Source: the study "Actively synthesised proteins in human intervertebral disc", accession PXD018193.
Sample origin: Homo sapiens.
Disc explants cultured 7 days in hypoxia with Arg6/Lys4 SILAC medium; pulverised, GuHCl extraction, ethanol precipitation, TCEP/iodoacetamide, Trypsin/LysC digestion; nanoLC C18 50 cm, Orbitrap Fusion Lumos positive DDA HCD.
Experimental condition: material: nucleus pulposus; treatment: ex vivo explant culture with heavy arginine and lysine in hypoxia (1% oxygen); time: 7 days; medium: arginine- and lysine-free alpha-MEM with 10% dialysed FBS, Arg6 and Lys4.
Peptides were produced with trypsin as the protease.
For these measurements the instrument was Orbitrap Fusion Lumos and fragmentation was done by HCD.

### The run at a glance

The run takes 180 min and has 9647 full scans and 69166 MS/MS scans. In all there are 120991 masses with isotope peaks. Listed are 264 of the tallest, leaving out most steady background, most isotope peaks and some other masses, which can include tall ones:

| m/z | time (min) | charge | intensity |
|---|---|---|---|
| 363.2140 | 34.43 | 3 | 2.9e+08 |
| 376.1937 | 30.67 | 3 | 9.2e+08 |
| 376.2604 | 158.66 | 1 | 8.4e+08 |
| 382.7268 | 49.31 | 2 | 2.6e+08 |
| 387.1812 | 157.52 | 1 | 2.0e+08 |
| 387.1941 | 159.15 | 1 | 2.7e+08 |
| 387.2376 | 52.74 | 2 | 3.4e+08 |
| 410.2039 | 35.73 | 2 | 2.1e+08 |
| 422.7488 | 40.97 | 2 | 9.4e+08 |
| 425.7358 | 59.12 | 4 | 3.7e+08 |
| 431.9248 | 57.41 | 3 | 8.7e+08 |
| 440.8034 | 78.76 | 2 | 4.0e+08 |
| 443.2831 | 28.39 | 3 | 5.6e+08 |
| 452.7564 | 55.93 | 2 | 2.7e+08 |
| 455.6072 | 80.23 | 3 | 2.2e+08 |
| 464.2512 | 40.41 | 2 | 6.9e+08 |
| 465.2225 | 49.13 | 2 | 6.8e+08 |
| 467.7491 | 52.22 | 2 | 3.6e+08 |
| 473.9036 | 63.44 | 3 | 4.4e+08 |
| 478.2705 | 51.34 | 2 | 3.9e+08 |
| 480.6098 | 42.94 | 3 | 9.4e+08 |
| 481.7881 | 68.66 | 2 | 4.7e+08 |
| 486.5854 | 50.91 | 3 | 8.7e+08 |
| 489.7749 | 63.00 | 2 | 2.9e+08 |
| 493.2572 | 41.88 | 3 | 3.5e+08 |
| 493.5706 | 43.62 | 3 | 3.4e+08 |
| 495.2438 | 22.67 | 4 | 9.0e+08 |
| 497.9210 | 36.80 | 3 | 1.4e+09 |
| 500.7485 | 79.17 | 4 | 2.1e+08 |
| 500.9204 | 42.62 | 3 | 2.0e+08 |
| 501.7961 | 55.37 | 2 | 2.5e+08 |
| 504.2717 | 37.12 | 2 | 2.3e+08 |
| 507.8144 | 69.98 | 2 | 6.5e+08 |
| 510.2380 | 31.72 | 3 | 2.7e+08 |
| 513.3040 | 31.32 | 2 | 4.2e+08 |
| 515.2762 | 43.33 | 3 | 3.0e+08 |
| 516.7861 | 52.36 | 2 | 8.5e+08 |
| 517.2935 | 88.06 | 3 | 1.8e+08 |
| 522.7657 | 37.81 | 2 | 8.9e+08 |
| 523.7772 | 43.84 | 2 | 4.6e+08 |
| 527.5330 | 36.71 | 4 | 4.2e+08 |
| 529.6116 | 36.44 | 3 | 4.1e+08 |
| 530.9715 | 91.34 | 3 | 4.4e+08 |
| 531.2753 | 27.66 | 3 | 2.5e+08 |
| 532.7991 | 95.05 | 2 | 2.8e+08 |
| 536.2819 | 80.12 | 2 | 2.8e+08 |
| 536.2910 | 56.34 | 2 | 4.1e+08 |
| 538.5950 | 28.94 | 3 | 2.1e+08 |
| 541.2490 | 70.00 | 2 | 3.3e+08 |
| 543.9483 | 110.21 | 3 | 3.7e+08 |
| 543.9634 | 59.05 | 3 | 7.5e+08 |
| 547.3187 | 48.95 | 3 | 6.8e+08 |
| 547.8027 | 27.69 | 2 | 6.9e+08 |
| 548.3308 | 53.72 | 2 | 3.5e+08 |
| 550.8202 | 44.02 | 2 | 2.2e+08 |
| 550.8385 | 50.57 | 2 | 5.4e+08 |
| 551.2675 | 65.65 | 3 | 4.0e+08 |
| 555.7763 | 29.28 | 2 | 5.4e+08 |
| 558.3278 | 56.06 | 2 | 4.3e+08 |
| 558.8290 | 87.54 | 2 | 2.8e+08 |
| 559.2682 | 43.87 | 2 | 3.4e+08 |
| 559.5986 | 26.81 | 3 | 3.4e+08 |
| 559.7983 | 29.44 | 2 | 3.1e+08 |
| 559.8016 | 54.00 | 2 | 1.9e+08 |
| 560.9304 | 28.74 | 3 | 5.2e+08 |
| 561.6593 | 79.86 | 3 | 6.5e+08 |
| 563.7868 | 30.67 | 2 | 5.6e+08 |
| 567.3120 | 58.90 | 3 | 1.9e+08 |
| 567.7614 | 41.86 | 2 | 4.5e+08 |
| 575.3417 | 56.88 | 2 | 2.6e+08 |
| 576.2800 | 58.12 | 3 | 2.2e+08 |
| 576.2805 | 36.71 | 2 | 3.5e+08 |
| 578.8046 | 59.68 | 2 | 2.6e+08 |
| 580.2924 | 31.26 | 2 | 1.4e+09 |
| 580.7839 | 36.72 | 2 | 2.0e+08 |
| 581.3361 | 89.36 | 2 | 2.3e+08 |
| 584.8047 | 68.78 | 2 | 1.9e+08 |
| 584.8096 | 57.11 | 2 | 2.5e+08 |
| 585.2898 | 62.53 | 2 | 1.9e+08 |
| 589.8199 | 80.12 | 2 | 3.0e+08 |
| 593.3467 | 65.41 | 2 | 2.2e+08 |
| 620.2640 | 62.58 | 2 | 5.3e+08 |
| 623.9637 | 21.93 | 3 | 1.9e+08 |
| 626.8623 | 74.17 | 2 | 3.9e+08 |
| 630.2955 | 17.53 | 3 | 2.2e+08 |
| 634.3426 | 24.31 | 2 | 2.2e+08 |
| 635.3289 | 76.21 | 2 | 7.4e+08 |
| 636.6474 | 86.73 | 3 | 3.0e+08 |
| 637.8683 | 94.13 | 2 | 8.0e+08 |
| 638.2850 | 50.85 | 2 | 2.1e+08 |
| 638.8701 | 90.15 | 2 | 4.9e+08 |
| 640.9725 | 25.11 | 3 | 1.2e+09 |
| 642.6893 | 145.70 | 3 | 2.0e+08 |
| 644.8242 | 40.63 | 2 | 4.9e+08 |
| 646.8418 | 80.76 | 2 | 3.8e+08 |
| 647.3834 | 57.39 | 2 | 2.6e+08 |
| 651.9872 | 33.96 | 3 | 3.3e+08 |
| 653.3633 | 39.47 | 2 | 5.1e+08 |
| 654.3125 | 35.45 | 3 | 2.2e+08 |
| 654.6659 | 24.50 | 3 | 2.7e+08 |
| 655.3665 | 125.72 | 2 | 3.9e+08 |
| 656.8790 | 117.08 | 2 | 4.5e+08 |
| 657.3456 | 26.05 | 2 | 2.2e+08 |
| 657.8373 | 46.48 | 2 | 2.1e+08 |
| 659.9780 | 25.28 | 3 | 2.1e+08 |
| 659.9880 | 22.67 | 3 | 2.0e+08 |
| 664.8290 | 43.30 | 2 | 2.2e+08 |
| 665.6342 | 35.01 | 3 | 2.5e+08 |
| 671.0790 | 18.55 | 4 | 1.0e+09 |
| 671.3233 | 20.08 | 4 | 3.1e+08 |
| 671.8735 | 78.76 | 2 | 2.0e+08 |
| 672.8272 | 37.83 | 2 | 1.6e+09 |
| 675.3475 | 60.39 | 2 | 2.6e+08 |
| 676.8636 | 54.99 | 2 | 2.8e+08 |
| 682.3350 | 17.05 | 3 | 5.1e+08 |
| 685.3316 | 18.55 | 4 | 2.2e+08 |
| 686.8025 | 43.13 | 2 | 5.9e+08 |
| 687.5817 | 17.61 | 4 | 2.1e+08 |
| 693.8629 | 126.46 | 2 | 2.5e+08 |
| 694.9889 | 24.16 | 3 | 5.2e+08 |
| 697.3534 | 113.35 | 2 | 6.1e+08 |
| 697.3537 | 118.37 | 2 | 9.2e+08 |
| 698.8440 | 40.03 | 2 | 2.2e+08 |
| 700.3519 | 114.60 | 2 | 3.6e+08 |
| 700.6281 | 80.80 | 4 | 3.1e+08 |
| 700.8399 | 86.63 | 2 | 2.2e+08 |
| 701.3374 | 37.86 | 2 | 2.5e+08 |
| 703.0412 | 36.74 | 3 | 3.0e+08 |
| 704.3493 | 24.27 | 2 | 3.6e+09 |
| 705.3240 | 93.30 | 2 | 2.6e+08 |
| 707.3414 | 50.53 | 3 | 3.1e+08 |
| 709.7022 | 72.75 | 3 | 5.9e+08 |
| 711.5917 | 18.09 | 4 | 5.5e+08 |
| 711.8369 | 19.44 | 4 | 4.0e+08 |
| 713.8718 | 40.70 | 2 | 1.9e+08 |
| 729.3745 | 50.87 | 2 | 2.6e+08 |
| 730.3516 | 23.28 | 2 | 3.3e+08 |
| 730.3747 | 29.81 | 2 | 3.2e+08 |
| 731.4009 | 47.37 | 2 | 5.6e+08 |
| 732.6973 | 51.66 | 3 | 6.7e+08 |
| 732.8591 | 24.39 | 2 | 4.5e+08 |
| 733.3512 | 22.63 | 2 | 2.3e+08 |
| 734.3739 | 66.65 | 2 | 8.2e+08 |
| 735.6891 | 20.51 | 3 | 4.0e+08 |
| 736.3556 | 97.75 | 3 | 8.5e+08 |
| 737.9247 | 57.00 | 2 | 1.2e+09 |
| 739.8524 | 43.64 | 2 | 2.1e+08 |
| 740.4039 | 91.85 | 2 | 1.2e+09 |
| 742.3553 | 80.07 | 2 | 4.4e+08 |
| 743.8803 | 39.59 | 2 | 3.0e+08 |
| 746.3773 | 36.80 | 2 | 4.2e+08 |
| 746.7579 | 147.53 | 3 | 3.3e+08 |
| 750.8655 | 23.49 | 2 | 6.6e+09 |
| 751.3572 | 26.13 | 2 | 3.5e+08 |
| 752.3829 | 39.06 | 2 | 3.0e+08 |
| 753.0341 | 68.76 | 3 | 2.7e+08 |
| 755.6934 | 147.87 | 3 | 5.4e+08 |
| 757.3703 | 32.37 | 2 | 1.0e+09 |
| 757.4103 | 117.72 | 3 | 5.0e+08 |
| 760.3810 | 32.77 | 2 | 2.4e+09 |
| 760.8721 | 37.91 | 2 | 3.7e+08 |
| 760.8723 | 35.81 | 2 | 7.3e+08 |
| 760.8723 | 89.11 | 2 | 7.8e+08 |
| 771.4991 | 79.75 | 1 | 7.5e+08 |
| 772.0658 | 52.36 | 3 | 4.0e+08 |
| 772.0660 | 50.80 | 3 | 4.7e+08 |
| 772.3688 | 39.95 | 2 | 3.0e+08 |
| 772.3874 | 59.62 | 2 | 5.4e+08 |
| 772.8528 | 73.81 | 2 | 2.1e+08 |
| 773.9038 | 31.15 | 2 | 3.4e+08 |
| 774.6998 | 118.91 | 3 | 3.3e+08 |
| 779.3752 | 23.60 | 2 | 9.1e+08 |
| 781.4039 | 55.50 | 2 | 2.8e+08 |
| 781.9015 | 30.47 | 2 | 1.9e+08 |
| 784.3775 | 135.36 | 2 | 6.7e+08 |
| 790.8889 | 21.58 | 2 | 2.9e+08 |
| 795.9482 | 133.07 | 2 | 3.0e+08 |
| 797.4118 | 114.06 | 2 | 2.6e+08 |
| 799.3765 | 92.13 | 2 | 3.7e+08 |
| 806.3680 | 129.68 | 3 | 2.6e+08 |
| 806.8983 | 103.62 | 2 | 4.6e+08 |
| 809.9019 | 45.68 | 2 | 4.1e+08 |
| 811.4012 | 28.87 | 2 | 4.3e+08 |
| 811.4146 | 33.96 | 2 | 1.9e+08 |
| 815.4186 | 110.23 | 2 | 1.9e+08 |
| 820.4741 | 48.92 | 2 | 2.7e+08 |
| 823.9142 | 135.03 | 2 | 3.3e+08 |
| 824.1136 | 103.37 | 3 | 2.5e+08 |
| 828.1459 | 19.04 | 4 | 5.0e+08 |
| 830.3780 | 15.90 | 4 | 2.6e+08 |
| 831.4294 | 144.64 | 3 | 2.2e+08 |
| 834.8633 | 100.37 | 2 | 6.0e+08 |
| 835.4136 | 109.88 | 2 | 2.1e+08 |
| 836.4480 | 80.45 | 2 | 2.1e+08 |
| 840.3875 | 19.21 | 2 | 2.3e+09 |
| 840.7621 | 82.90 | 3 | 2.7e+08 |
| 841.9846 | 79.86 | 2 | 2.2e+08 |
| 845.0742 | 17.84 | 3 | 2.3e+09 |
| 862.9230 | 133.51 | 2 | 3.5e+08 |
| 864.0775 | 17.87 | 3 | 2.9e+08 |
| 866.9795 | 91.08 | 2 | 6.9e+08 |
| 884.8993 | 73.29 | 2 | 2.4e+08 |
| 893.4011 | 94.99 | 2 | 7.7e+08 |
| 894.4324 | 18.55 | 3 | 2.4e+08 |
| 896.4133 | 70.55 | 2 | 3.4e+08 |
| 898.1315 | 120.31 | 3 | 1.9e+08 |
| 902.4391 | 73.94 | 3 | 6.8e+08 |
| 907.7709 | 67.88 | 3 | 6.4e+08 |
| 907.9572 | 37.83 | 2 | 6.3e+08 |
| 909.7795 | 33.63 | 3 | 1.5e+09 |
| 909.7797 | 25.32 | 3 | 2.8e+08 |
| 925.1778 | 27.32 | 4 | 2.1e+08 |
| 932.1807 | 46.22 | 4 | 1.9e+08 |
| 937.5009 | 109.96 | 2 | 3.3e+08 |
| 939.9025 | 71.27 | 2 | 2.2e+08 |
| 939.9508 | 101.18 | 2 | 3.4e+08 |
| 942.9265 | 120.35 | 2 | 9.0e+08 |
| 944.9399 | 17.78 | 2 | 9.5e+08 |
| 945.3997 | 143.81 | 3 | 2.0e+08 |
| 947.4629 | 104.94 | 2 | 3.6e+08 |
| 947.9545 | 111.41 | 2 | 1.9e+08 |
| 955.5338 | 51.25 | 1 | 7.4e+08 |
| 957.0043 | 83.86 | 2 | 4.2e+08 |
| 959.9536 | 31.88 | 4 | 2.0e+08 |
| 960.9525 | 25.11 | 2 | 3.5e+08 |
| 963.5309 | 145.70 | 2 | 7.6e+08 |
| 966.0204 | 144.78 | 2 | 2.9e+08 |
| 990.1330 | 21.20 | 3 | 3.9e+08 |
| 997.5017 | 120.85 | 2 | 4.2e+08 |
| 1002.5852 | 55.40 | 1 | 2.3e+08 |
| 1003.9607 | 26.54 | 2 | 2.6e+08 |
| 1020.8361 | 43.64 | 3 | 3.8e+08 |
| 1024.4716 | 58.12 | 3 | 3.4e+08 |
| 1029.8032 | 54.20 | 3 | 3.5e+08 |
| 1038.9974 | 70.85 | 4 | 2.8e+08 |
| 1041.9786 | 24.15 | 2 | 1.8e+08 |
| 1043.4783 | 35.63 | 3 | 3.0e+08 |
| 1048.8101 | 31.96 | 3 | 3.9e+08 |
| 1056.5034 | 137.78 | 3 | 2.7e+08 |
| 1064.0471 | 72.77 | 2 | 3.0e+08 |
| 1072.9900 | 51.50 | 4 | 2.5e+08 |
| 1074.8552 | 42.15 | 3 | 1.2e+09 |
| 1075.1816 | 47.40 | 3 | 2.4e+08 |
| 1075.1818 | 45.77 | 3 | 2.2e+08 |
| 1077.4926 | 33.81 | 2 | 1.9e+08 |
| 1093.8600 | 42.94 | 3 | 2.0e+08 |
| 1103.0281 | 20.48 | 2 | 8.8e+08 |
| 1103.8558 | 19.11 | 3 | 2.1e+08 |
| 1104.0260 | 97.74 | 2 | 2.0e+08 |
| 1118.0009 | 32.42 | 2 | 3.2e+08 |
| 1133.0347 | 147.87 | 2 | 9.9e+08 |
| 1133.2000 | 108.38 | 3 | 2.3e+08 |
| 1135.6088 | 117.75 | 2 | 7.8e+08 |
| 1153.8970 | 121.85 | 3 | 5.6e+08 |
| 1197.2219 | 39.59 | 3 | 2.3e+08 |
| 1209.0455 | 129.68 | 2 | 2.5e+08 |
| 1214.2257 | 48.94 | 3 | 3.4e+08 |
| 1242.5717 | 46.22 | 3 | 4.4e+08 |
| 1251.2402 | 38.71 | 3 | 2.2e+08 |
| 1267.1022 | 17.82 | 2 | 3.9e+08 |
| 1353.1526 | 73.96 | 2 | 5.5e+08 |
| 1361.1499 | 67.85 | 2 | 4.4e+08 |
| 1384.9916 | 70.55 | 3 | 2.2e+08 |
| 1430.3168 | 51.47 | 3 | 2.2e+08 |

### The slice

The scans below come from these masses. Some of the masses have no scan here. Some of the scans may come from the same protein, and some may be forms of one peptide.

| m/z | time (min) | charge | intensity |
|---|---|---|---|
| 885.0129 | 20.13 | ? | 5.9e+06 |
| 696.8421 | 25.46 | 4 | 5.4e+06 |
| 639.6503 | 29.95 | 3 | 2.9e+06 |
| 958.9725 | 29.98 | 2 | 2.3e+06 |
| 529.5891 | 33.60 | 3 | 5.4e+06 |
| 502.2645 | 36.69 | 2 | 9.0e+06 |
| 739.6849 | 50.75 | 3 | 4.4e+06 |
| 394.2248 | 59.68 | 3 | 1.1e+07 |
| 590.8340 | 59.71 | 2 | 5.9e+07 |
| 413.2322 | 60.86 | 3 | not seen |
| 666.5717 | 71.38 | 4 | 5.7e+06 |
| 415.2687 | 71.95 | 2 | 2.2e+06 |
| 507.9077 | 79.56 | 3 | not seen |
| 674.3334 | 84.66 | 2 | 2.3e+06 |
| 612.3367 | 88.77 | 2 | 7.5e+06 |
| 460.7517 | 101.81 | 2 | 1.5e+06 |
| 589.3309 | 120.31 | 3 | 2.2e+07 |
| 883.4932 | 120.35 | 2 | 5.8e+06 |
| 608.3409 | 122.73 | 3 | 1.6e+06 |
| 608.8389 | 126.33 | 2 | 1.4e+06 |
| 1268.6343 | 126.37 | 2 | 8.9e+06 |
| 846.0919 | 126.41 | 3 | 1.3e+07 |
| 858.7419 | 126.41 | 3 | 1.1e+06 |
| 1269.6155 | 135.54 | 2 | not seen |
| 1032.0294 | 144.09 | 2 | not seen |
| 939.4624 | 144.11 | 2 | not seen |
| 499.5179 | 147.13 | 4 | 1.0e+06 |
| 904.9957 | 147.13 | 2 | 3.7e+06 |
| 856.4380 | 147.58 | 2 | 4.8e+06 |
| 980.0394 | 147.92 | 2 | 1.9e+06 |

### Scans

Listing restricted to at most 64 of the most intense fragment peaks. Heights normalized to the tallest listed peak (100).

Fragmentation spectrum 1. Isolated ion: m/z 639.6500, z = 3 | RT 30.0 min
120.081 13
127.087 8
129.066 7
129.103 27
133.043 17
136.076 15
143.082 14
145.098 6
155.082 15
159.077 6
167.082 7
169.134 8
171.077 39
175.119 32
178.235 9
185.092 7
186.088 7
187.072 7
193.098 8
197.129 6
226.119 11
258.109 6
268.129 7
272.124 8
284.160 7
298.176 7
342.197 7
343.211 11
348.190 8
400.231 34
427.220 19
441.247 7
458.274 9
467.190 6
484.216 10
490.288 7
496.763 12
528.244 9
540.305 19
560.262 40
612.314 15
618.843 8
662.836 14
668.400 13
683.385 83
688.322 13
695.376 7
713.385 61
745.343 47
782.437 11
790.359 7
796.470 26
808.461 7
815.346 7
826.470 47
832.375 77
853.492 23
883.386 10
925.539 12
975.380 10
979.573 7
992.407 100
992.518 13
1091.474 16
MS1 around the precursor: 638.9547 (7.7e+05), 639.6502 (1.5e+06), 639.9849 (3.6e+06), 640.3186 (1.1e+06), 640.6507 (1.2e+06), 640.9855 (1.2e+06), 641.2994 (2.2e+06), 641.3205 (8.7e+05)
Candidates, best first:
* SAKPVTELVC[Carbamidomethyl]SGQC[Carbamidomethyl]GPAR	very strong
Source protein: Sclerostin (SOST, Q9BQB4)
Fragment assignments:
992.407 y9
832.375 y8
713.385 b7
826.470 b8
745.343 y7
560.262 y5
400.231 y4
175.119 y1
540.305 int(PVTEL)
427.220 int(PVTE)
133.043 immonium C(cam)
1091.474 y10
155.082 int(GP)
688.322 y6
925.539 b9
343.211 y3
226.119 int(GPA)
975.380 y9-NH3
127.087 int(GP-CO)
272.124 y5-NH3 2+
348.190 b7-H2O 2+
169.134 int(PV-CO)
284.160 b6-NH3 2+
808.461 b8-H2O
695.376 b7-H2O
186.088 int(GQ)
298.176 int(PVT)
815.346 y8-NH3
159.077 b2
197.129 int(PV)

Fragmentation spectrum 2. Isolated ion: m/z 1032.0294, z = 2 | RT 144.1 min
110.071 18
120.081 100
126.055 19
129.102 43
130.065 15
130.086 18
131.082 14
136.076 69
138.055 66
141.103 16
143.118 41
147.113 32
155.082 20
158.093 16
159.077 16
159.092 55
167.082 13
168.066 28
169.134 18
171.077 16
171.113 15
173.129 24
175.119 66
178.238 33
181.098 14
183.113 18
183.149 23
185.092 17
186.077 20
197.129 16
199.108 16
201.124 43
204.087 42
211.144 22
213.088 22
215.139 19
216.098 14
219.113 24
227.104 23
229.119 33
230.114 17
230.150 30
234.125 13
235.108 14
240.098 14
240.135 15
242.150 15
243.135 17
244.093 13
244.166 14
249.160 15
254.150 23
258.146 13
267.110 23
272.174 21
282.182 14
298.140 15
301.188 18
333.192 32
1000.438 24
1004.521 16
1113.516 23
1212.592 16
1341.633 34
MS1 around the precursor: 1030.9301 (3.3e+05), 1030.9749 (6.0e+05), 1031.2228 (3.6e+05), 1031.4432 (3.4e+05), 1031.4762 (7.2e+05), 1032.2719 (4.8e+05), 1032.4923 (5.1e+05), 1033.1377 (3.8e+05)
Candidates, best first:
* FALEHEASDLVEIYLWK	strong
Source protein: Chordin-like protein 2 (CHRDL2, Q6WN34)
Fragment assignments:
120.081 immonium F
136.076 immonium Y
159.092 immonium W
129.102 y1-H2O
1341.633 b12
147.113 y1
333.192 y2
1000.438 b9
219.113 b2
1113.516 b10
130.086 y1-NH3
110.071 immonium H
1212.592 b11

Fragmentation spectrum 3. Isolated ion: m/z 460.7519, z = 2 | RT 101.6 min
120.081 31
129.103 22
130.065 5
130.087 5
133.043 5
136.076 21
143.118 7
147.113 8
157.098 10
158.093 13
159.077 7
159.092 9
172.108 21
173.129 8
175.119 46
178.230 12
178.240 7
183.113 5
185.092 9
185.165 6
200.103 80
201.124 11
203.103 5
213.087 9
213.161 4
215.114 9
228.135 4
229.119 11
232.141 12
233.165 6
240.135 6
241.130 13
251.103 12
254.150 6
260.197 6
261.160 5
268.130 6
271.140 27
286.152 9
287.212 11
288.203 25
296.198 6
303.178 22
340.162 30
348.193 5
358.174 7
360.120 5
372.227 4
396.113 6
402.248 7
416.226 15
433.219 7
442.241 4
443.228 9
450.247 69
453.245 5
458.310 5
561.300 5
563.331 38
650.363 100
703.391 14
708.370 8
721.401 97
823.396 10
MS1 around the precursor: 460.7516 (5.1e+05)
Candidates, best first:
* [Carbamyl]-GVASLFAGR	strong
Source protein: Cartilage acidic protein 1 (CRTAC1, Q9NQ79)
Fragment assignments:
650.363 y6
721.401 y7
200.103 b2
450.247 y4
175.119 y1
563.331 y5
120.081 immonium F
340.162 b4-H2O
271.140 b3
303.178 y3
172.108 a2
703.391 y7-H2O
158.093 y1-NH3
232.141 y2
201.124 int(SL)
286.152 y3-NH3
215.114 y2-NH3
173.129 int(SL-CO)
433.219 y4-NH3
358.174 b4
159.077 int(AS)
233.165 int(LF-CO)
183.113 int(SL-H2O)
348.193 int(SLF)
261.160 int(LF)
453.245 b5-H2O

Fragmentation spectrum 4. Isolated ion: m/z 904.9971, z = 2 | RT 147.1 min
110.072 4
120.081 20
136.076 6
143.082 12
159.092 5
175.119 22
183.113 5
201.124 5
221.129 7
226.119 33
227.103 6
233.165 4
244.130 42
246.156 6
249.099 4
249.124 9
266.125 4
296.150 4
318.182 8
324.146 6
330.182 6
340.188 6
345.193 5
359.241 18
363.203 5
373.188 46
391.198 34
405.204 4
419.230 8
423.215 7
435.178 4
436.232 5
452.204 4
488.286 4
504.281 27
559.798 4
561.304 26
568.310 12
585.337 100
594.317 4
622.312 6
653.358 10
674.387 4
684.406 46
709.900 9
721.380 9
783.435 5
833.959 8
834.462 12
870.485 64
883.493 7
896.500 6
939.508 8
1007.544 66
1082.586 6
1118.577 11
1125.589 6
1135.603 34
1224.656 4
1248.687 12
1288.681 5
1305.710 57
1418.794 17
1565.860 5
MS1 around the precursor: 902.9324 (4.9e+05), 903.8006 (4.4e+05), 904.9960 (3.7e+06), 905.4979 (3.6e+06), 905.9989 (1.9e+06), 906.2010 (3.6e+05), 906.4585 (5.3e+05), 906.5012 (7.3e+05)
Candidates, best first:
* [Carbamyl]-VTFLGLQHWVPELAR	strong
Source protein: Lactadherin (MFGE8, Q08431)
Fragment assignments:
585.337 y5
1007.544 y8
870.485 y7
1305.710 y11
684.406 y6
373.188 b3-H2O
244.130 b2
1135.603 y9
391.198 b3
226.119 b2-H2O
504.281 b4
561.304 b5
175.119 y1
120.081 immonium F
359.241 y3
1418.794 y12
143.082 b1
1248.687 y10
834.462 y14 2+ isotope
568.310 y9 2+
1118.577 y9-NH3
653.358 y11 2+
249.124 int(TF)
709.900 y12 2+
833.959 y14 2+
419.230 int(TFLG)
939.508 b8
318.182 int(FLG)
221.129 int(TF-CO)
423.215 int(HWV)
324.146 int(HW)
227.103 int(PE)
246.156 y2
1125.589 b9
340.188 int(PEL)
1288.681 y11-NH3
783.435 y13 2+
159.092 immonium W
1565.860 y13
363.203 a3
436.232 int(GLQH)
452.204 int(QHW)
1224.656 b10
110.072 immonium H
674.387 b6
559.798 y9-NH3 2+
266.125 int(QH)
488.286 y4
296.150 int(HW-CO)

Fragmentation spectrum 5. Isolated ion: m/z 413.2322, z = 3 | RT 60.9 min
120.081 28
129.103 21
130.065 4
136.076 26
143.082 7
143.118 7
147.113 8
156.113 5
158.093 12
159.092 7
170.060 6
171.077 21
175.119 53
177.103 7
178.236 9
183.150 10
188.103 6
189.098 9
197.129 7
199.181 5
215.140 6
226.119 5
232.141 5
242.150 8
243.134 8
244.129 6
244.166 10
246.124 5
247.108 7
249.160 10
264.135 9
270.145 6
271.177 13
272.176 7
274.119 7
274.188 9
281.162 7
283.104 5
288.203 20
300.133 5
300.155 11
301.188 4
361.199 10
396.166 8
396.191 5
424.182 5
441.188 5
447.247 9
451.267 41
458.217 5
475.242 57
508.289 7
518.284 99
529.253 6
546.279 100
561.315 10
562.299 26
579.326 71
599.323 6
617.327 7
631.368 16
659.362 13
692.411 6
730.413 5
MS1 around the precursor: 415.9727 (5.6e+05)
Candidates, best first:
* [Carbamidomethyl]-RFNALQYLR	moderate
Source protein: Lumican (LUM, P51884), if the peptide is right
Fragment assignments:
546.279 b4
518.284 a4
579.326 y4
475.242 b3
175.119 y1
451.267 y3
120.081 immonium F
136.076 immonium Y
562.299 y4-NH3
288.203 y2
631.368 a5
271.177 y2-NH3
659.362 b5
158.093 y1-NH3
561.315 y4-H2O
361.199 b2
447.247 a3
242.150 int(LQ)
529.253 b4-NH3
692.411 y5
458.217 b3-NH3

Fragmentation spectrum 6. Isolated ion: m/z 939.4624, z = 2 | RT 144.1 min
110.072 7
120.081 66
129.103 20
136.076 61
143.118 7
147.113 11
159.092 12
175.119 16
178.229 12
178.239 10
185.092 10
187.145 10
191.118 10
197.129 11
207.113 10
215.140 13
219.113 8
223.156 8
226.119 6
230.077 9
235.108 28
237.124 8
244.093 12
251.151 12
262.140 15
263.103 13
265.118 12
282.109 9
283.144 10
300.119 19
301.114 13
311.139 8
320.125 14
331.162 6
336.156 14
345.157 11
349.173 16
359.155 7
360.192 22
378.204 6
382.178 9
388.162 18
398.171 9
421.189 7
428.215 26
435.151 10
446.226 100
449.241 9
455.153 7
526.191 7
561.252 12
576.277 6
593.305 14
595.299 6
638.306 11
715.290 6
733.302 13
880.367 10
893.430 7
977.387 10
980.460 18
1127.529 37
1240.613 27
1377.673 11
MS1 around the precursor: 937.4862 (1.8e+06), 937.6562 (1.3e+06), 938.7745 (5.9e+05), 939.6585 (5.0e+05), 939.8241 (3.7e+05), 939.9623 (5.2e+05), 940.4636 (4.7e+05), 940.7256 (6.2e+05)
Candidates, best first:
* [Carbamyl]-TWGLHLFSWNPSYAR	strong
Source protein: Lactadherin (MFGE8, Q08431)
Fragment assignments:
120.081 immonium F
136.076 immonium Y
1127.529 y9
1240.613 y10
980.460 y8
388.162 b3
175.119 y1
593.305 y5
159.092 immonium W
1377.673 y11
638.306 b5
421.189 int(FSW)
893.430 y7
110.072 immonium H
576.277 y5-NH3

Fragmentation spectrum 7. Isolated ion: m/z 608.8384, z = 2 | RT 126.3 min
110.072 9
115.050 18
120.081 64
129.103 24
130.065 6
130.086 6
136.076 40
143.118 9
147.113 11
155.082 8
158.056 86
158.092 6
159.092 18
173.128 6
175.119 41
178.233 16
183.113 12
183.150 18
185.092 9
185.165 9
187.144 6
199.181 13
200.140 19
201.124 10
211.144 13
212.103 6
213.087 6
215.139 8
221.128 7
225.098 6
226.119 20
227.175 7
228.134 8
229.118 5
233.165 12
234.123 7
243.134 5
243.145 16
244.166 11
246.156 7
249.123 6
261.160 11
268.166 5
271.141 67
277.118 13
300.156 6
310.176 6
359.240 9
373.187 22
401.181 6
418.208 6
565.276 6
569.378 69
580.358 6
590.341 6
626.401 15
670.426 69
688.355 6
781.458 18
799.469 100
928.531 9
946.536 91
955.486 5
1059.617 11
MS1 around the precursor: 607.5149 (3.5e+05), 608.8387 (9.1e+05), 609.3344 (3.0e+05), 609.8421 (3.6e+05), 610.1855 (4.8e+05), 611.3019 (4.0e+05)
Candidates, best first:
* [Carbamyl]-NLFETPILAR	strong
Source protein: Lactadherin (MFGE8, Q08431)
Fragment assignments:
799.469 y7
946.536 y8
158.056 b1
569.378 y5
670.426 y6
271.141 b2
120.081 immonium F
175.119 y1
781.458 y7-H2O
183.150 int(PI-CO)
243.145 a2
277.118 int(FE)
199.181 int(IL-CO)
211.144 int(PI)
233.165 int(LF-CO)
1059.617 y9
261.160 int(LF)
928.531 y8-H2O
359.240 y3
227.175 int(IL)
246.156 y2
158.092 y1-NH3
249.123 int(FE-CO)
418.208 b3
401.181 b3-NH3

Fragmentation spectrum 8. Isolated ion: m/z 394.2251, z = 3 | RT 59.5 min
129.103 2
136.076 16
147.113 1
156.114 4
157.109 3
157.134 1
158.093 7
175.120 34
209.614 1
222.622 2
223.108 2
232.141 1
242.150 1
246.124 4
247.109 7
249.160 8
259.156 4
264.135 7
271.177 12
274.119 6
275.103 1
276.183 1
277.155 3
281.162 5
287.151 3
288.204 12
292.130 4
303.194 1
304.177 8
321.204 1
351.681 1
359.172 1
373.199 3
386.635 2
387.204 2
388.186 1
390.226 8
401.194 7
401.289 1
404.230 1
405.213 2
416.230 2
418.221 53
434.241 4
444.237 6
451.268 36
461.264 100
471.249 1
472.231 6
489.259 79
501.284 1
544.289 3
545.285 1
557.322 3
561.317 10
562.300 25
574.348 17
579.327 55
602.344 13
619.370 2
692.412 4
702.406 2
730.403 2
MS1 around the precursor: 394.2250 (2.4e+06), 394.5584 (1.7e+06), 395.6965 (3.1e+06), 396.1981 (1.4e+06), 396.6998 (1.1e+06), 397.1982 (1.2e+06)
Candidates, best first:
* RFNALQYLR	very strong
Source protein: Lumican (LUM, P51884)
Fragment assignments:
461.264 a4
489.259 b4
579.327 y4
418.221 b3
451.268 y3
175.120 y1
562.300 y4-NH3
574.348 a5
136.076 immonium Y
602.344 b5
288.204 y2
271.177 y2-NH3
561.317 y4-H2O
304.177 b2
249.160 int(YL-CO)
390.226 a3
158.093 y1-NH3
264.135 int(QY-CO)
401.194 b3-NH3
472.231 b4-NH3
292.130 int(QY)
692.412 y5
434.241 y3-NH3
157.109 y1-H2O
287.151 b2-NH3
277.155 int(YL)
405.213 int(LQY)
730.403 b6
702.406 a6
242.150 int(LQ)
276.183 a2
209.614 b3 2+
471.249 b4-H2O

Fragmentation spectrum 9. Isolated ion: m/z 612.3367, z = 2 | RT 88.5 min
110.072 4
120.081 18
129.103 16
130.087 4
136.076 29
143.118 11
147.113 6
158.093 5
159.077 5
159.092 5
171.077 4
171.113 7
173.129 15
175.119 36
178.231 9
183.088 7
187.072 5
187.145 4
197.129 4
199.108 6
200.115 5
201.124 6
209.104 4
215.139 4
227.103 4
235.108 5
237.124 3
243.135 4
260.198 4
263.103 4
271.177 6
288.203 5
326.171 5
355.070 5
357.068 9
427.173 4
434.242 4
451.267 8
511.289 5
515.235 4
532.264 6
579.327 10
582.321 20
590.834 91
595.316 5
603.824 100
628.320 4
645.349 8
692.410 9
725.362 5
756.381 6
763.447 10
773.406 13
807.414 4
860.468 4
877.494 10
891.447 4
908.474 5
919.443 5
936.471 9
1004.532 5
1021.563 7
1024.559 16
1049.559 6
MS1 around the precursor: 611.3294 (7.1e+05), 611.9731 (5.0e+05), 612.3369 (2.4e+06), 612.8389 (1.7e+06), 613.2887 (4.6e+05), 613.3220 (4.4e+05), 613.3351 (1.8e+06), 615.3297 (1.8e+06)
Against scan 8, this peptide measures about 43.01 Da heavier. Recurring here: that scan's y1, y2, y3, y4 and y5. Shifted by that mass: that scan's b4 to 532.264, b5 to 645.349, b6 to 773.406.
Candidates, best first:
* [Carbamyl]-RFNALQYLR	strong
Source protein: Lumican (LUM, P51884)
Fragment assignments:
603.824 precursor-NH3 2+
175.119 y1
136.076 immonium Y
120.081 immonium F
1024.559 y8
773.406 b6
763.447 y6
877.494 y7
579.327 y4
692.410 y5
936.471 b7
451.267 y3
645.349 b5
1021.563 a8
271.177 y2-NH3
532.264 b4
756.381 b6-NH3
1049.559 b8
158.093 y1-NH3
919.443 b7-NH3
200.115 b1
288.203 y2
908.474 a7
515.235 b4-NH3
434.242 y3-NH3
628.320 b5-NH3
860.468 y7-NH3

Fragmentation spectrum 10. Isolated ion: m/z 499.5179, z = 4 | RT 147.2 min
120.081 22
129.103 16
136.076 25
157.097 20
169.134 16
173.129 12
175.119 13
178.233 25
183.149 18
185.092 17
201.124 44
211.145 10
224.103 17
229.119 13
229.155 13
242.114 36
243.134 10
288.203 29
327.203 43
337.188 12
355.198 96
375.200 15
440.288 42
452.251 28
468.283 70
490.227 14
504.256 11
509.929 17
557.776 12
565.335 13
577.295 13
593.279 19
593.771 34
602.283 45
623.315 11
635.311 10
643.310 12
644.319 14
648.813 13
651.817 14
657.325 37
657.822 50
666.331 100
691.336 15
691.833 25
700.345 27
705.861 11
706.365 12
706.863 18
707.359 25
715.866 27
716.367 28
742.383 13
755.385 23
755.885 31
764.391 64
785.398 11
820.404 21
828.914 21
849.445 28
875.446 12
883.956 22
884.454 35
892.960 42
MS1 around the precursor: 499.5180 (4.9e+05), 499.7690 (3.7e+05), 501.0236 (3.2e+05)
Candidates, best first:
* LPSGLPVSLLTLYLDNNK plus a calcium ion in place of two protons (+37.947 Da), site not determined	weak
Source protein: Lumican (LUM, P51884), if the peptide is right
Fragment assignments:
666.331 y11 2+
355.198 b4
468.283 b5
764.391 y13 2+
657.822 y11-NH3 2+
201.124 int(SL)
327.203 a4
440.288 a5
892.960 y16 2+
657.325 y11-H2O 2+
242.114 int(PSG)
884.454 y16-NH3 2+
755.885 y13-NH3 2+
452.251 int(PSGLP)
716.367 y12 2+ isotope
849.445 y15 2+
715.866 y12 2+
136.076 immonium Y
707.359 y12-NH3 2+
755.385 y13-H2O 2+
883.956 y16-H2O 2+
157.097 int(PS-CO)
183.149 a2
706.863 y12-H2O 2+
224.103 int(PSG-H2O)
185.092 int(PS)
129.103 y1-H2O
375.200 y3
565.335 b6
337.188 b4-H2O
173.129 int(SL-CO)
211.145 b2

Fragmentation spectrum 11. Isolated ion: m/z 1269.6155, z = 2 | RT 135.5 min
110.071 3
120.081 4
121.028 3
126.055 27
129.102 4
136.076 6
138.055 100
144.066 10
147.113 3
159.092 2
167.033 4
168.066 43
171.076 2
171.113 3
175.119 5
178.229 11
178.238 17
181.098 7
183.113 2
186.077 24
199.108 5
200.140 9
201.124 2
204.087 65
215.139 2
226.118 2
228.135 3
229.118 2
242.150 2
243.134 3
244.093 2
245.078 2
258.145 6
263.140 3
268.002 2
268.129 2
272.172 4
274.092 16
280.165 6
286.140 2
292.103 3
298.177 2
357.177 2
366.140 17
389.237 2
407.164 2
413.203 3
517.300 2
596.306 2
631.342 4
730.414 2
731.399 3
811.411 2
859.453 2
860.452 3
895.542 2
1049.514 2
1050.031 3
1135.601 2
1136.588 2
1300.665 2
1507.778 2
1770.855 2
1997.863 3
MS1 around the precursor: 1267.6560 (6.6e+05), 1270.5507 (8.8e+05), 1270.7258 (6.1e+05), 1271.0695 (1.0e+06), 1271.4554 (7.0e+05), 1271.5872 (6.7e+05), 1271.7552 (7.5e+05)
Candidates, best first:
* NIPTVNEN[Deamidated]LEN[Deamidated]YYLEVNQLEK	weak
* NIPTVN[Deamidated]ENLEN[Deamidated]YYLEVNQLEK	very weak
* NIPTVN[Deamidated]EN[Deamidated]LENYYLEVNQLEK	very weak
* N[Deamidated]IPTVN[Deamidated]ENLENYYLEVNQLEK	very weak
Same sequence; the site is what is uncertain.
Source protein: Lumican (LUM, P51884), if the peptide is right
Fragment assignments (first sequence):
200.140 a2
136.076 immonium Y
258.145 y2-H2O
129.102 y1-H2O
631.342 y5
228.135 b2
147.113 y1
517.300 y4
859.453 y7
1770.855 y14
1135.601 y9
730.414 y6
389.237 y3

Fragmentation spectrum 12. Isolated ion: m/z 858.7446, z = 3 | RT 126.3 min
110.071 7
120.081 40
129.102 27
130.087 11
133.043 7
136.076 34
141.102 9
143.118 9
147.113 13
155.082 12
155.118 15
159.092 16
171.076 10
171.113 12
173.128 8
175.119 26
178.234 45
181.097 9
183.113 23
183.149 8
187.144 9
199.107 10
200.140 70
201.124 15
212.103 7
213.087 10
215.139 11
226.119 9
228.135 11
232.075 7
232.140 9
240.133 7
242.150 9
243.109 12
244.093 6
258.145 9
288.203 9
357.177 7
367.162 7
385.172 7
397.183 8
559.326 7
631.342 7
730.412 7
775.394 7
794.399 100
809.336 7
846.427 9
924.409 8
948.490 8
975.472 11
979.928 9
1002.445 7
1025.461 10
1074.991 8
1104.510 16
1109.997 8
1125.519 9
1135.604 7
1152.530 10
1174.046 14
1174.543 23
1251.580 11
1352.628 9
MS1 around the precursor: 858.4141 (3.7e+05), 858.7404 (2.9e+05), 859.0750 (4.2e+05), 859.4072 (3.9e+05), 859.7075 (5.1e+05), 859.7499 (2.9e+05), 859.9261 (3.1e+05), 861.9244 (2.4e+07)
Candidates, best first:
* NIPTVNENLENYYLEVNQLEK plus a potassium ion in place of a proton (+37.956 Da), site not determined	weak
Source protein: Lumican (LUM, P51884), if the peptide is right
Fragment assignments:
200.140 a2
136.076 immonium Y
129.102 y1-H2O
1174.543 y19 2+ isotope
1174.046 y19 2+
147.113 y1
228.135 b2
130.087 y1-NH3
1025.461 y16 2+
1125.519 y18 2+
258.145 y2-H2O
1074.991 y17 2+
631.342 y5
1135.604 y9
730.412 y6
357.177 int(NLE)

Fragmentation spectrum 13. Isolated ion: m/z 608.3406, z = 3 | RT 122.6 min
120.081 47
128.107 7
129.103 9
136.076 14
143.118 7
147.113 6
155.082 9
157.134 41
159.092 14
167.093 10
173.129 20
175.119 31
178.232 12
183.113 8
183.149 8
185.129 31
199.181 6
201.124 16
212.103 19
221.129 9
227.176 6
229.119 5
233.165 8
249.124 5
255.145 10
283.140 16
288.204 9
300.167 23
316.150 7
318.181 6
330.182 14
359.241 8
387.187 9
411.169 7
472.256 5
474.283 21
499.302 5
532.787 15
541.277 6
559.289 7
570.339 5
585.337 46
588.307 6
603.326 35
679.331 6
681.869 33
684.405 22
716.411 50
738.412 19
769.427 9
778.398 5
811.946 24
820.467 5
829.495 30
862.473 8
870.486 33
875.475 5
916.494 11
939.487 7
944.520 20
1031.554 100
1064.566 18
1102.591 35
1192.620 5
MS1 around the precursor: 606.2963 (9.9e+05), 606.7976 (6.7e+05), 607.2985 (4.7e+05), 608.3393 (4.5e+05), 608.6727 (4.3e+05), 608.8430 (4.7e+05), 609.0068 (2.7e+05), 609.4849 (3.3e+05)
Against scan 4, this peptide measures about 14.02 Da heavier. Shared peaks include that scan's y1, y3, y5, y6 and y7.
Candidates, best first:
* VTFLGLQH[Carbamidomethyl]WVPELAR	strong
Source protein: Lactadherin (MFGE8, Q08431)
Fragment assignments:
120.081 immonium F
585.337 y5
681.869 y11 2+
870.486 y7
175.119 y1
811.946 y13 2+
684.405 y6
173.129 a2
738.412 y12 2+
1064.566 y8
201.124 b2
532.787 y8 2+
330.182 b3-H2O
159.092 immonium W
183.113 b2-H2O
862.473 y14 2+
359.241 y3
588.307 y9-NH3 2+
318.181 int(FLG)
1192.620 y9

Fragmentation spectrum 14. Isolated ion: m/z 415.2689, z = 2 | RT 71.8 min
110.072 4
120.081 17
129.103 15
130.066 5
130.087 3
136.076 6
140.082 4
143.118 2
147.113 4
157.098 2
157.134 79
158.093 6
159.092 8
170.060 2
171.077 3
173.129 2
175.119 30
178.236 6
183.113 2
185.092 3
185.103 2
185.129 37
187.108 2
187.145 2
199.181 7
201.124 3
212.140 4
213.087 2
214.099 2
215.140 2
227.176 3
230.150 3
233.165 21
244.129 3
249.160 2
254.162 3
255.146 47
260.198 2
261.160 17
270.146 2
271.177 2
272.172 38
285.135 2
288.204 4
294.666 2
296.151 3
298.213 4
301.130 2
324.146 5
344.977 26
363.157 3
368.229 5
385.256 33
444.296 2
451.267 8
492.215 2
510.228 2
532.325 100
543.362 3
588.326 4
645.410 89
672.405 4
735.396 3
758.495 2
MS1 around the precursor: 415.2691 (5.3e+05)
Candidates, best first:
* ALLFIPR	weak
* AILFLPR	weak
These differ only by I and L, which have the same mass.
Source protein: C-C motif chemokine 21 (CCL21, O00585) (or a close relative)
Fragment assignments (first sequence):
532.325 y4
645.410 y5
157.134 a2
255.146 y2-NH3
272.172 y2
185.129 b2
385.256 y3
175.119 y1
233.165 int(LF-CO)
120.081 immonium F
261.160 int(LF)
199.181 int(LL-CO)
158.093 y1-NH3
368.229 y3-NH3
298.213 b3
227.176 int(LL)
254.162 y2-H2O
758.495 y6

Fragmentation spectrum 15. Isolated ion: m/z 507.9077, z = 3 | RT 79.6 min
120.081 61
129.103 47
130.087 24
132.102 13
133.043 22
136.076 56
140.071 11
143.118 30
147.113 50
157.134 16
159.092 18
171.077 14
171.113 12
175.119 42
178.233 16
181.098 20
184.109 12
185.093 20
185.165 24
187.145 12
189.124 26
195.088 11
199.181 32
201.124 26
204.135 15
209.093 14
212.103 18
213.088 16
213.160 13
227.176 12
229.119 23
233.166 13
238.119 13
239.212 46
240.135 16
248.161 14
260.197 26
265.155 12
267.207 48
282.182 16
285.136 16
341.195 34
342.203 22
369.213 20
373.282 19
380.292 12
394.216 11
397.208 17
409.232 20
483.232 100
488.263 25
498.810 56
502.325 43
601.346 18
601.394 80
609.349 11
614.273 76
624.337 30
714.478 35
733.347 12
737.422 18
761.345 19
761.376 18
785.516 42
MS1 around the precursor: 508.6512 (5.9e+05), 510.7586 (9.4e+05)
Candidates, best first:
* [Carbamyl]-ARPDMFC[Carbamidomethyl]LFHGK	moderate
Source protein: Chordin-like protein 2 (CHRDL2, Q6WN34), if the peptide is right
Fragment assignments:
483.232 b4
614.273 b5
120.081 immonium F
147.113 y1
129.103 y1-H2O
341.195 y3
488.263 y4
130.087 y1-NH3
133.043 immonium C(cam)
761.345 b6
761.376 y6
601.346 y5
204.135 y2
733.347 a6

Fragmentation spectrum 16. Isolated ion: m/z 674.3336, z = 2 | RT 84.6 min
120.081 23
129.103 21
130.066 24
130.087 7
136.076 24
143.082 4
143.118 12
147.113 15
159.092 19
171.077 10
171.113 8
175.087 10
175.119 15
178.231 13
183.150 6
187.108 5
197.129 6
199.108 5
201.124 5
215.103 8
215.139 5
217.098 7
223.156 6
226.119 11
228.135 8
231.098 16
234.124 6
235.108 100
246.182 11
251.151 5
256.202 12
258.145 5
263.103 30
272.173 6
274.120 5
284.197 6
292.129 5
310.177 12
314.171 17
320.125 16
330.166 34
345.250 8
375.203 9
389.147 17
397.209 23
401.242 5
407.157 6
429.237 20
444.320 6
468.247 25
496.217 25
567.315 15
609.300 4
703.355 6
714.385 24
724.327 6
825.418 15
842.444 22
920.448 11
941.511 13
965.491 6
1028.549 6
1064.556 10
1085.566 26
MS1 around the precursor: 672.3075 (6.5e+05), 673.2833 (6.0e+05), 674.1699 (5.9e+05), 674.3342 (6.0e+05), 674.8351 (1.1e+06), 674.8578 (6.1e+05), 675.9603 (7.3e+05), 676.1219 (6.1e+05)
Candidates, best first:
* N[Deamidated]FGSVQFVASYK	very strong
Source protein: Lactadherin (MFGE8, Q08431)
Fragment assignments:
235.108 a2
263.103 b2
1085.566 y10
468.247 y4
714.385 y6
136.076 immonium Y
397.209 y3
120.081 immonium F
842.444 y7
129.103 y1-H2O
389.147 b4-H2O
320.125 b3
147.113 y1
825.418 y7-NH3
567.315 y5
941.511 y8
310.177 y2
143.118 int(VA-CO)
375.203 int(VQF)
228.135 int(VQ)
171.113 int(VA)
130.087 y1-NH3
1028.549 y9
407.157 b4
258.145 int(VAS)
187.108 int(SV)
292.129 a3

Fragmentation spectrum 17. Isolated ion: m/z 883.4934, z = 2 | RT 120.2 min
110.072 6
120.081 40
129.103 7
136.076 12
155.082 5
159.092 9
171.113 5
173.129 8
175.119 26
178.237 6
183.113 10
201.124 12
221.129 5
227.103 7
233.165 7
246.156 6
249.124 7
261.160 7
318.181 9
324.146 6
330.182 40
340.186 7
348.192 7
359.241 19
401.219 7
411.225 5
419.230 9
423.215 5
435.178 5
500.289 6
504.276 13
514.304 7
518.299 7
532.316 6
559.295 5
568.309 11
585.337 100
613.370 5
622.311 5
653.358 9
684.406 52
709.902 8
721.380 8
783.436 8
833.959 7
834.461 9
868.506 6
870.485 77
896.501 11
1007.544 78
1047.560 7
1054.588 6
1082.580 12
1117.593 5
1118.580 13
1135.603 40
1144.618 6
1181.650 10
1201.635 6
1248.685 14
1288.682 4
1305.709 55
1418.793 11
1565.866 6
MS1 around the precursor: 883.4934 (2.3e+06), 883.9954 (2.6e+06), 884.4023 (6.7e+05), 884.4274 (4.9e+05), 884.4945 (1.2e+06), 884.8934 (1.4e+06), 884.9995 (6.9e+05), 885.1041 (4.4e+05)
Relative to scan 13, the neutral mass is about 57.03 Da lighter. The peaks in common include that scan's b2, y1, y3, y5, y6 and y7. Moved by the same mass, divided by the ion's charge: scan 13's y8 to 1007.544, y8 2+ to 504.276, y9 to 1135.603, y11 2+ to 653.358, y12 2+ to 709.902.
Candidates, best first:
* VTFLGLQHWVPELAR	very strong
Source protein: Lactadherin (MFGE8, Q08431)
Fragment assignments:
585.337 y5
1007.544 y8
870.485 y7
1305.709 y11
684.406 y6
330.182 b3-H2O
1135.603 y9
120.081 immonium F
175.119 y1
359.241 y3
1248.685 y10
504.276 y8 2+
1118.580 y9-NH3
201.124 b2
1082.580 b9
896.501 b8
1418.793 y12
568.309 y9 2+
183.113 b2-H2O
1181.650 b10
318.181 int(FLG)
419.230 int(TFLG)
653.358 y11 2+
159.092 immonium W
834.461 y14 2+ isotope
783.436 y13 2+
709.902 y12 2+
173.129 a2
261.160 int(FL)
233.165 int(FL-CO)
249.124 int(TF)
227.103 int(PE)
340.186 int(PEL)
833.959 y14 2+
518.299 b5
348.192 b3
1054.588 a9
500.289 b5-H2O
324.146 int(HW)
868.506 a8
110.072 immonium H
1565.866 y13
246.156 y2
613.370 b6-H2O
1117.593 y9-H2O
221.129 int(TF-CO)
171.113 int(LG)
423.215 int(HWV)
411.225 int(PELA)
559.295 y9-H2O 2+
1288.682 y11-NH3

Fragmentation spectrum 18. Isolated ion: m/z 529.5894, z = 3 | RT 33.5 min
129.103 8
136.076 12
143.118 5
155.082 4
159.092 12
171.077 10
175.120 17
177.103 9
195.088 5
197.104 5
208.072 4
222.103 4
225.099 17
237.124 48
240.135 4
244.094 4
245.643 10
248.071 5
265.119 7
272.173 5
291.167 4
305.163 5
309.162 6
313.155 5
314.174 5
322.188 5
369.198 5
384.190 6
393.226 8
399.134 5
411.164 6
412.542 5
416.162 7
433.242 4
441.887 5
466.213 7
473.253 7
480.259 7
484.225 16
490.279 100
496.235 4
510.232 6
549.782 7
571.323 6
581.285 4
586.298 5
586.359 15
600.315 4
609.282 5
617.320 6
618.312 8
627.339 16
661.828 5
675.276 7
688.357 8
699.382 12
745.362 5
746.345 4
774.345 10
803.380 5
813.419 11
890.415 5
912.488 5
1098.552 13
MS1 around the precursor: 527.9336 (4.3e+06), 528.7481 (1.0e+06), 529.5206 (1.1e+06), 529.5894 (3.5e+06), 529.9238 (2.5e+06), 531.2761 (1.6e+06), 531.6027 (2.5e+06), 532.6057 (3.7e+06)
Candidates, best first:
* TYSHGEVWHPAFR	very strong
Source protein: Chordin-like protein 2 (CHRDL2, Q6WN34)
Fragment assignments:
490.279 y4
237.124 a2
175.120 y1
225.099 int(SH)
627.339 y5
1098.552 y9
159.092 immonium W
136.076 immonium Y
813.419 y6
245.643 y4 2+
774.345 b7
618.312 y10 2+
393.226 y3
675.276 b6
473.253 y4-NH3
549.782 y9 2+
265.119 b2
411.164 int(SHGE)
661.828 y11 2+
314.174 y5 2+
412.542 y10 3+
197.104 int(SH-CO)
322.188 y2
912.488 y7
195.088 int(HG)
305.163 y2-NH3
746.345 a7

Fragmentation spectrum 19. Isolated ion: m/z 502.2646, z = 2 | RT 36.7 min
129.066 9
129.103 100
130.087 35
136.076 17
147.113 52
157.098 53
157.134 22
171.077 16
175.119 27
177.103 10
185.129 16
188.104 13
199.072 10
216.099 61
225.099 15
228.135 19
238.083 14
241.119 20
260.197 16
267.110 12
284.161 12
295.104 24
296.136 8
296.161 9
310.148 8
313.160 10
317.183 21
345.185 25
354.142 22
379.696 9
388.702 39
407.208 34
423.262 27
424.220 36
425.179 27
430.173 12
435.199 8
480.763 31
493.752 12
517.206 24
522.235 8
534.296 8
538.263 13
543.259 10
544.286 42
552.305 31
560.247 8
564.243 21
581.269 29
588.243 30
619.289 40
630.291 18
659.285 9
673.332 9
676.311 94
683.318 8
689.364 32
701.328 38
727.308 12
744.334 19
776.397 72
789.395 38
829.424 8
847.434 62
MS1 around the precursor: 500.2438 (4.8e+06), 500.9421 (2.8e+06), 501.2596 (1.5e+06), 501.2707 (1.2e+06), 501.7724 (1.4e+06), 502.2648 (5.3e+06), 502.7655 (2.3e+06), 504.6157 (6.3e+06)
Candidates, best first:
* [Carbamyl]-LASHEYLK	strong
Source protein: Lactadherin (MFGE8, Q08431)
Fragment assignments:
129.103 a1
776.397 y6
847.434 y7
157.098 b1
147.113 y1
388.702 y6 2+
424.220 y7 2+
130.087 y1-NH3
689.364 y5
552.305 y4
581.269 b5
423.262 y3
425.179 int(ASHE)
345.185 y5 2+
517.206 int(SHEY)
354.142 int(SHE)
744.334 b6
228.135 b2
136.076 immonium Y
260.197 y2
225.099 int(SH)
430.173 int(HEY)
493.752 precursor-NH3 2+
267.110 int(HE)
543.259 int(HEYL)
379.696 y6-H2O 2+
296.136 int(ASH)
829.424 y7-H2O
534.296 y4-H2O

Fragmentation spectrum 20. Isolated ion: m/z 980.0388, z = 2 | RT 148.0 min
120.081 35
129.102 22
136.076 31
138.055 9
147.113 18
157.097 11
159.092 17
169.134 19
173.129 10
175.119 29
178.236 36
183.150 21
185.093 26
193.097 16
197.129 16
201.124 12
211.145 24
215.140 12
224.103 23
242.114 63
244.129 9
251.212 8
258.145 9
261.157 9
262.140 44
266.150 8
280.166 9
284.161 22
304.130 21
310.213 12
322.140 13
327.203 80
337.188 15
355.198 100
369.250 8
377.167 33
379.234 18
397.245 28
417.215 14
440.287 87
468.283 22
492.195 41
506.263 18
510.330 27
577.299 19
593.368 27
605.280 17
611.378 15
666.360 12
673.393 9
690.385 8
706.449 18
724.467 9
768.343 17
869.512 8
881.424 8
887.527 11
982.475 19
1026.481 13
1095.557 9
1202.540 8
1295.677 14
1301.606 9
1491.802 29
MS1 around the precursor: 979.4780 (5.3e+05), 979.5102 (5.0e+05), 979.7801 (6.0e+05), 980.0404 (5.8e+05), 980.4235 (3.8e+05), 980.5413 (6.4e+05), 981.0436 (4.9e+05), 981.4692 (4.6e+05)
Candidates, best first:
* LPSGLPVSLLTLYLDN[Deamidated]N[Deamidated]K	very strong
Source protein: Lumican (LUM, P51884)
Fragment assignments:
355.198 b4
440.287 a5
327.203 a4
242.114 int(PSG)
262.140 y2
492.195 y4
377.167 y3
136.076 immonium Y
1491.802 y13
397.245 int(LPVS)
510.330 int(PVSLL)
211.145 b2
224.103 int(PSG-H2O)
129.102 y1-H2O
284.161 int(PVS)
468.283 b5
183.150 a2
982.475 y8
147.113 y1
768.343 y6
605.280 y5
337.188 b4-H2O
611.378 int(PVSLLT)
1295.677 y11
310.213 int(LPV)
258.145 int(SGL)
1095.557 y9
244.129 y2-H2O
280.166 b3-H2O
881.424 y7
266.150 int(PVS-H2O)

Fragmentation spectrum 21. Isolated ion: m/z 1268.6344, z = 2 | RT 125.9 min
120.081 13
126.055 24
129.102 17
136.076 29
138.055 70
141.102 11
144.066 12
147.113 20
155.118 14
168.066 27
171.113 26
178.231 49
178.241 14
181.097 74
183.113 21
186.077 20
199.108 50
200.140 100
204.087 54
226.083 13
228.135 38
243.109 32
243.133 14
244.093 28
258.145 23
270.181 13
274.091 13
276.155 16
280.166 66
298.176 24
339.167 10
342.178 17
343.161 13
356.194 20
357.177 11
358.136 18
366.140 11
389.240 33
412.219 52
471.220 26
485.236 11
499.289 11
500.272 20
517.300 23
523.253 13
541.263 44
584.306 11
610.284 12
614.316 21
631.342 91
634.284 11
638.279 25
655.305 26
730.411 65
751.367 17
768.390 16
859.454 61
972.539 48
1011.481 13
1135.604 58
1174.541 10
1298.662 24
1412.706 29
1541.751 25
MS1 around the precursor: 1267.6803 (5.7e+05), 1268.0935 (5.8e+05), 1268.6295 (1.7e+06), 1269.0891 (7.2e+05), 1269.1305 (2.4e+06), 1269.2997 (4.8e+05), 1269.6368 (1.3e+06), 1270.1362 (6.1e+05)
Candidates, best first:
* NIPTVNENLENYYLEVNQLEK	very strong
Source protein: Lumican (LUM, P51884)
Fragment assignments:
200.140 a2
631.342 y5
181.097 int(PT-H2O)
280.166 int(PTV-H2O)
730.411 y6
859.454 y7
1135.604 y9
412.219 int(PTVN)
199.108 int(PT)
972.539 y8
541.263 int(PTVNE)
228.135 b2
389.240 y3
243.109 int(NQ)
136.076 immonium Y
1412.706 y11
244.093 int(NE)
471.220 int(NENL)
655.305 int(PTVNEN)
171.113 int(PT-CO)
1541.751 y12
298.176 int(PTV)
1298.662 y10
258.145 y2-H2O
517.300 y4
614.316 y5-NH3
500.272 y4-NH3
147.113 y1
356.194 int(NQL)
358.136 int(NEN)
129.102 y1-H2O
342.178 int(VNQ)
751.367 b7-NH3
276.155 y2
768.390 b7
243.133 int(LE)
226.083 int(NE-H2O)
343.161 int(VNE)
485.236 int(NQLE)
357.177 int(ENL)
499.289 y4-H2O
339.167 int(ENL-H2O)

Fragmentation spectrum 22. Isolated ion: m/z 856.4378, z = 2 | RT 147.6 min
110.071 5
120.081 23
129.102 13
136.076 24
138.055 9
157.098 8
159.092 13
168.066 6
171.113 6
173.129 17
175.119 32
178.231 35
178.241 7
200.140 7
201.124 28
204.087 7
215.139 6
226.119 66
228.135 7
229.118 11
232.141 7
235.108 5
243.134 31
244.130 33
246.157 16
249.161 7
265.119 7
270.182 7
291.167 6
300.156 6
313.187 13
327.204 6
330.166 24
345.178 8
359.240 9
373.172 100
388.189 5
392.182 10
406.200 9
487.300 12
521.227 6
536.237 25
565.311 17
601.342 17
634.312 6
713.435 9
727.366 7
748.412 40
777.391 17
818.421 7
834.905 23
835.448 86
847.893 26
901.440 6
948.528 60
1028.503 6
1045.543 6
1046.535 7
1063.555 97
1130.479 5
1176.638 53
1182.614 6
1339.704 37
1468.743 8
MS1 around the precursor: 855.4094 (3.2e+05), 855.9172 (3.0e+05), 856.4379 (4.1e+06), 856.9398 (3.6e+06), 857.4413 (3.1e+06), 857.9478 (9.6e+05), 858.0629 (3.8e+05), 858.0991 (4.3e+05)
Candidates, best first:
* [Carbamyl]-SLEYLDLSFNQIAR	strong
Source protein: Lumican (LUM, P51884)
Fragment assignments:
373.172 b3
1063.555 y9
835.448 y7
226.119 b2-H2O
948.528 y8
1176.638 y10
748.412 y6
1339.704 y11
244.130 b2
175.119 y1
243.134 int(LE)
201.124 int(LS)
536.237 b4
136.076 immonium Y
120.081 immonium F
173.129 int(LS-CO)
601.342 y5
246.157 y2
313.187 int(QIA)
487.300 y4
229.118 int(LD)
392.182 int(YLD)
406.200 int(LEY)
359.240 y3
1468.743 y12
345.178 a3
1046.535 y9-NH3
818.421 y7-NH3
1045.543 y9-H2O
215.139 int(LE-CO)
521.227 int(EYLD)
235.108 int(SF)
388.189 int(LEY-H2O)

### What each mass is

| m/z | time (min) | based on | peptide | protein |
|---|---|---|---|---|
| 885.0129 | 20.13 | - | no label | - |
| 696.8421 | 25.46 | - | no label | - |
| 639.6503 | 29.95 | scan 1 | SAKPVTELVC[Carbamidomethyl]SGQC[Carbamidomethyl]GPAR | SOST |
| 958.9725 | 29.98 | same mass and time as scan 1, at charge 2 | SAKPVTELVC[Carbamidomethyl]SGQC[Carbamidomethyl]GPAR | SOST |
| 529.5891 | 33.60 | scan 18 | TYSHGEVWHPAFR | CHRDL2 |
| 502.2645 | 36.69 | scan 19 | [Carbamyl]-LASHEYLK | MFGE8 |
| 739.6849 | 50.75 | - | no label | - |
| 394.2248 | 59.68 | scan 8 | RFNALQYLR | LUM |
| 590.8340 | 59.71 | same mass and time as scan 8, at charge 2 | RFNALQYLR | LUM |
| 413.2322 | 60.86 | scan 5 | [Carbamidomethyl]-RFNALQYLR (uncertain) | LUM, if the peptide is right |
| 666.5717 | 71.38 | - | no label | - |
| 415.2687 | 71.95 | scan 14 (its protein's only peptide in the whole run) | ALLFIPR (I or L uncertain) | CCL21 (or a close relative) (rests on one peptide) |
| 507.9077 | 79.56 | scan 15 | [Carbamyl]-ARPDMFC[Carbamidomethyl]LFHGK (uncertain) | CHRDL2, if the peptide is right |
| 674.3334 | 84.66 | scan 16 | N[Deamidated]FGSVQFVASYK | MFGE8 |
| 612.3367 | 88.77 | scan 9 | [Carbamyl]-RFNALQYLR | LUM |
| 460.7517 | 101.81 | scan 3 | [Carbamyl]-GVASLFAGR | CRTAC1 |
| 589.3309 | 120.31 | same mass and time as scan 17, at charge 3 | VTFLGLQHWVPELAR | MFGE8 |
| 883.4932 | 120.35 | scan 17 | VTFLGLQHWVPELAR | MFGE8 |
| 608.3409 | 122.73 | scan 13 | VTFLGLQH[Carbamidomethyl]WVPELAR | MFGE8 |
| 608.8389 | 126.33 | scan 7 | [Carbamyl]-NLFETPILAR | MFGE8 |
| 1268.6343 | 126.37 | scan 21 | NIPTVNENLENYYLEVNQLEK | LUM |
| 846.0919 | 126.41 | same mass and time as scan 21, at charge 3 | NIPTVNENLENYYLEVNQLEK | LUM |
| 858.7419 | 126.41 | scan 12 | NIPTVNENLENYYLEVNQLEK, carrying a potassium ion in place of a proton (+37.956 Da) at an undetermined site (only a guess) | LUM, if the peptide is right |
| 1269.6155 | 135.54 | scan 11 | NIPTVNEN[Deamidated]LEN[Deamidated]YYLEVNQLEK (uncertain) | LUM, if the peptide is right |
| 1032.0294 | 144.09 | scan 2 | FALEHEASDLVEIYLWK | CHRDL2 |
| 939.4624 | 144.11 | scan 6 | [Carbamyl]-TWGLHLFSWNPSYAR | MFGE8 |
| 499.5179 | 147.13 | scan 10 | LPSGLPVSLLTLYLDNNK + a calcium ion in place of two protons (+37.947 Da) (site open) (only a guess) | LUM, if the peptide is right |
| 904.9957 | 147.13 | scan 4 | [Carbamyl]-VTFLGLQHWVPELAR | MFGE8 |
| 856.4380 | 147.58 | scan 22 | [Carbamyl]-SLEYLDLSFNQIAR | LUM |
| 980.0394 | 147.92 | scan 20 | LPSGLPVSLLTLYLDN[Deamidated]N[Deamidated]K | LUM |

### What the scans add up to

- Scans 2 and 18: 2 peptides of Chordin-like protein 2 (CHRDL2, Q6WN34). These scans cover residues 258-270 and 354-370 of its 429 residues. Scan 15 may belong here too.
- Scans 4, 6, 7, 13, 16, 17 and 19: 5 peptides of Lactadherin (MFGE8, Q08431). These scans cover residues 93-107, 149-156, 254-268, 309-320 and 356-365 of its 387 residues.
- Scans 8, 9, 20, 21 and 22: 4 peptides of Lumican (LUM, P51884). These scans cover residues 185-216, 227-235 and 268-288 of its 338 residues. Scans 5, 10, 11 and 12 may belong here too.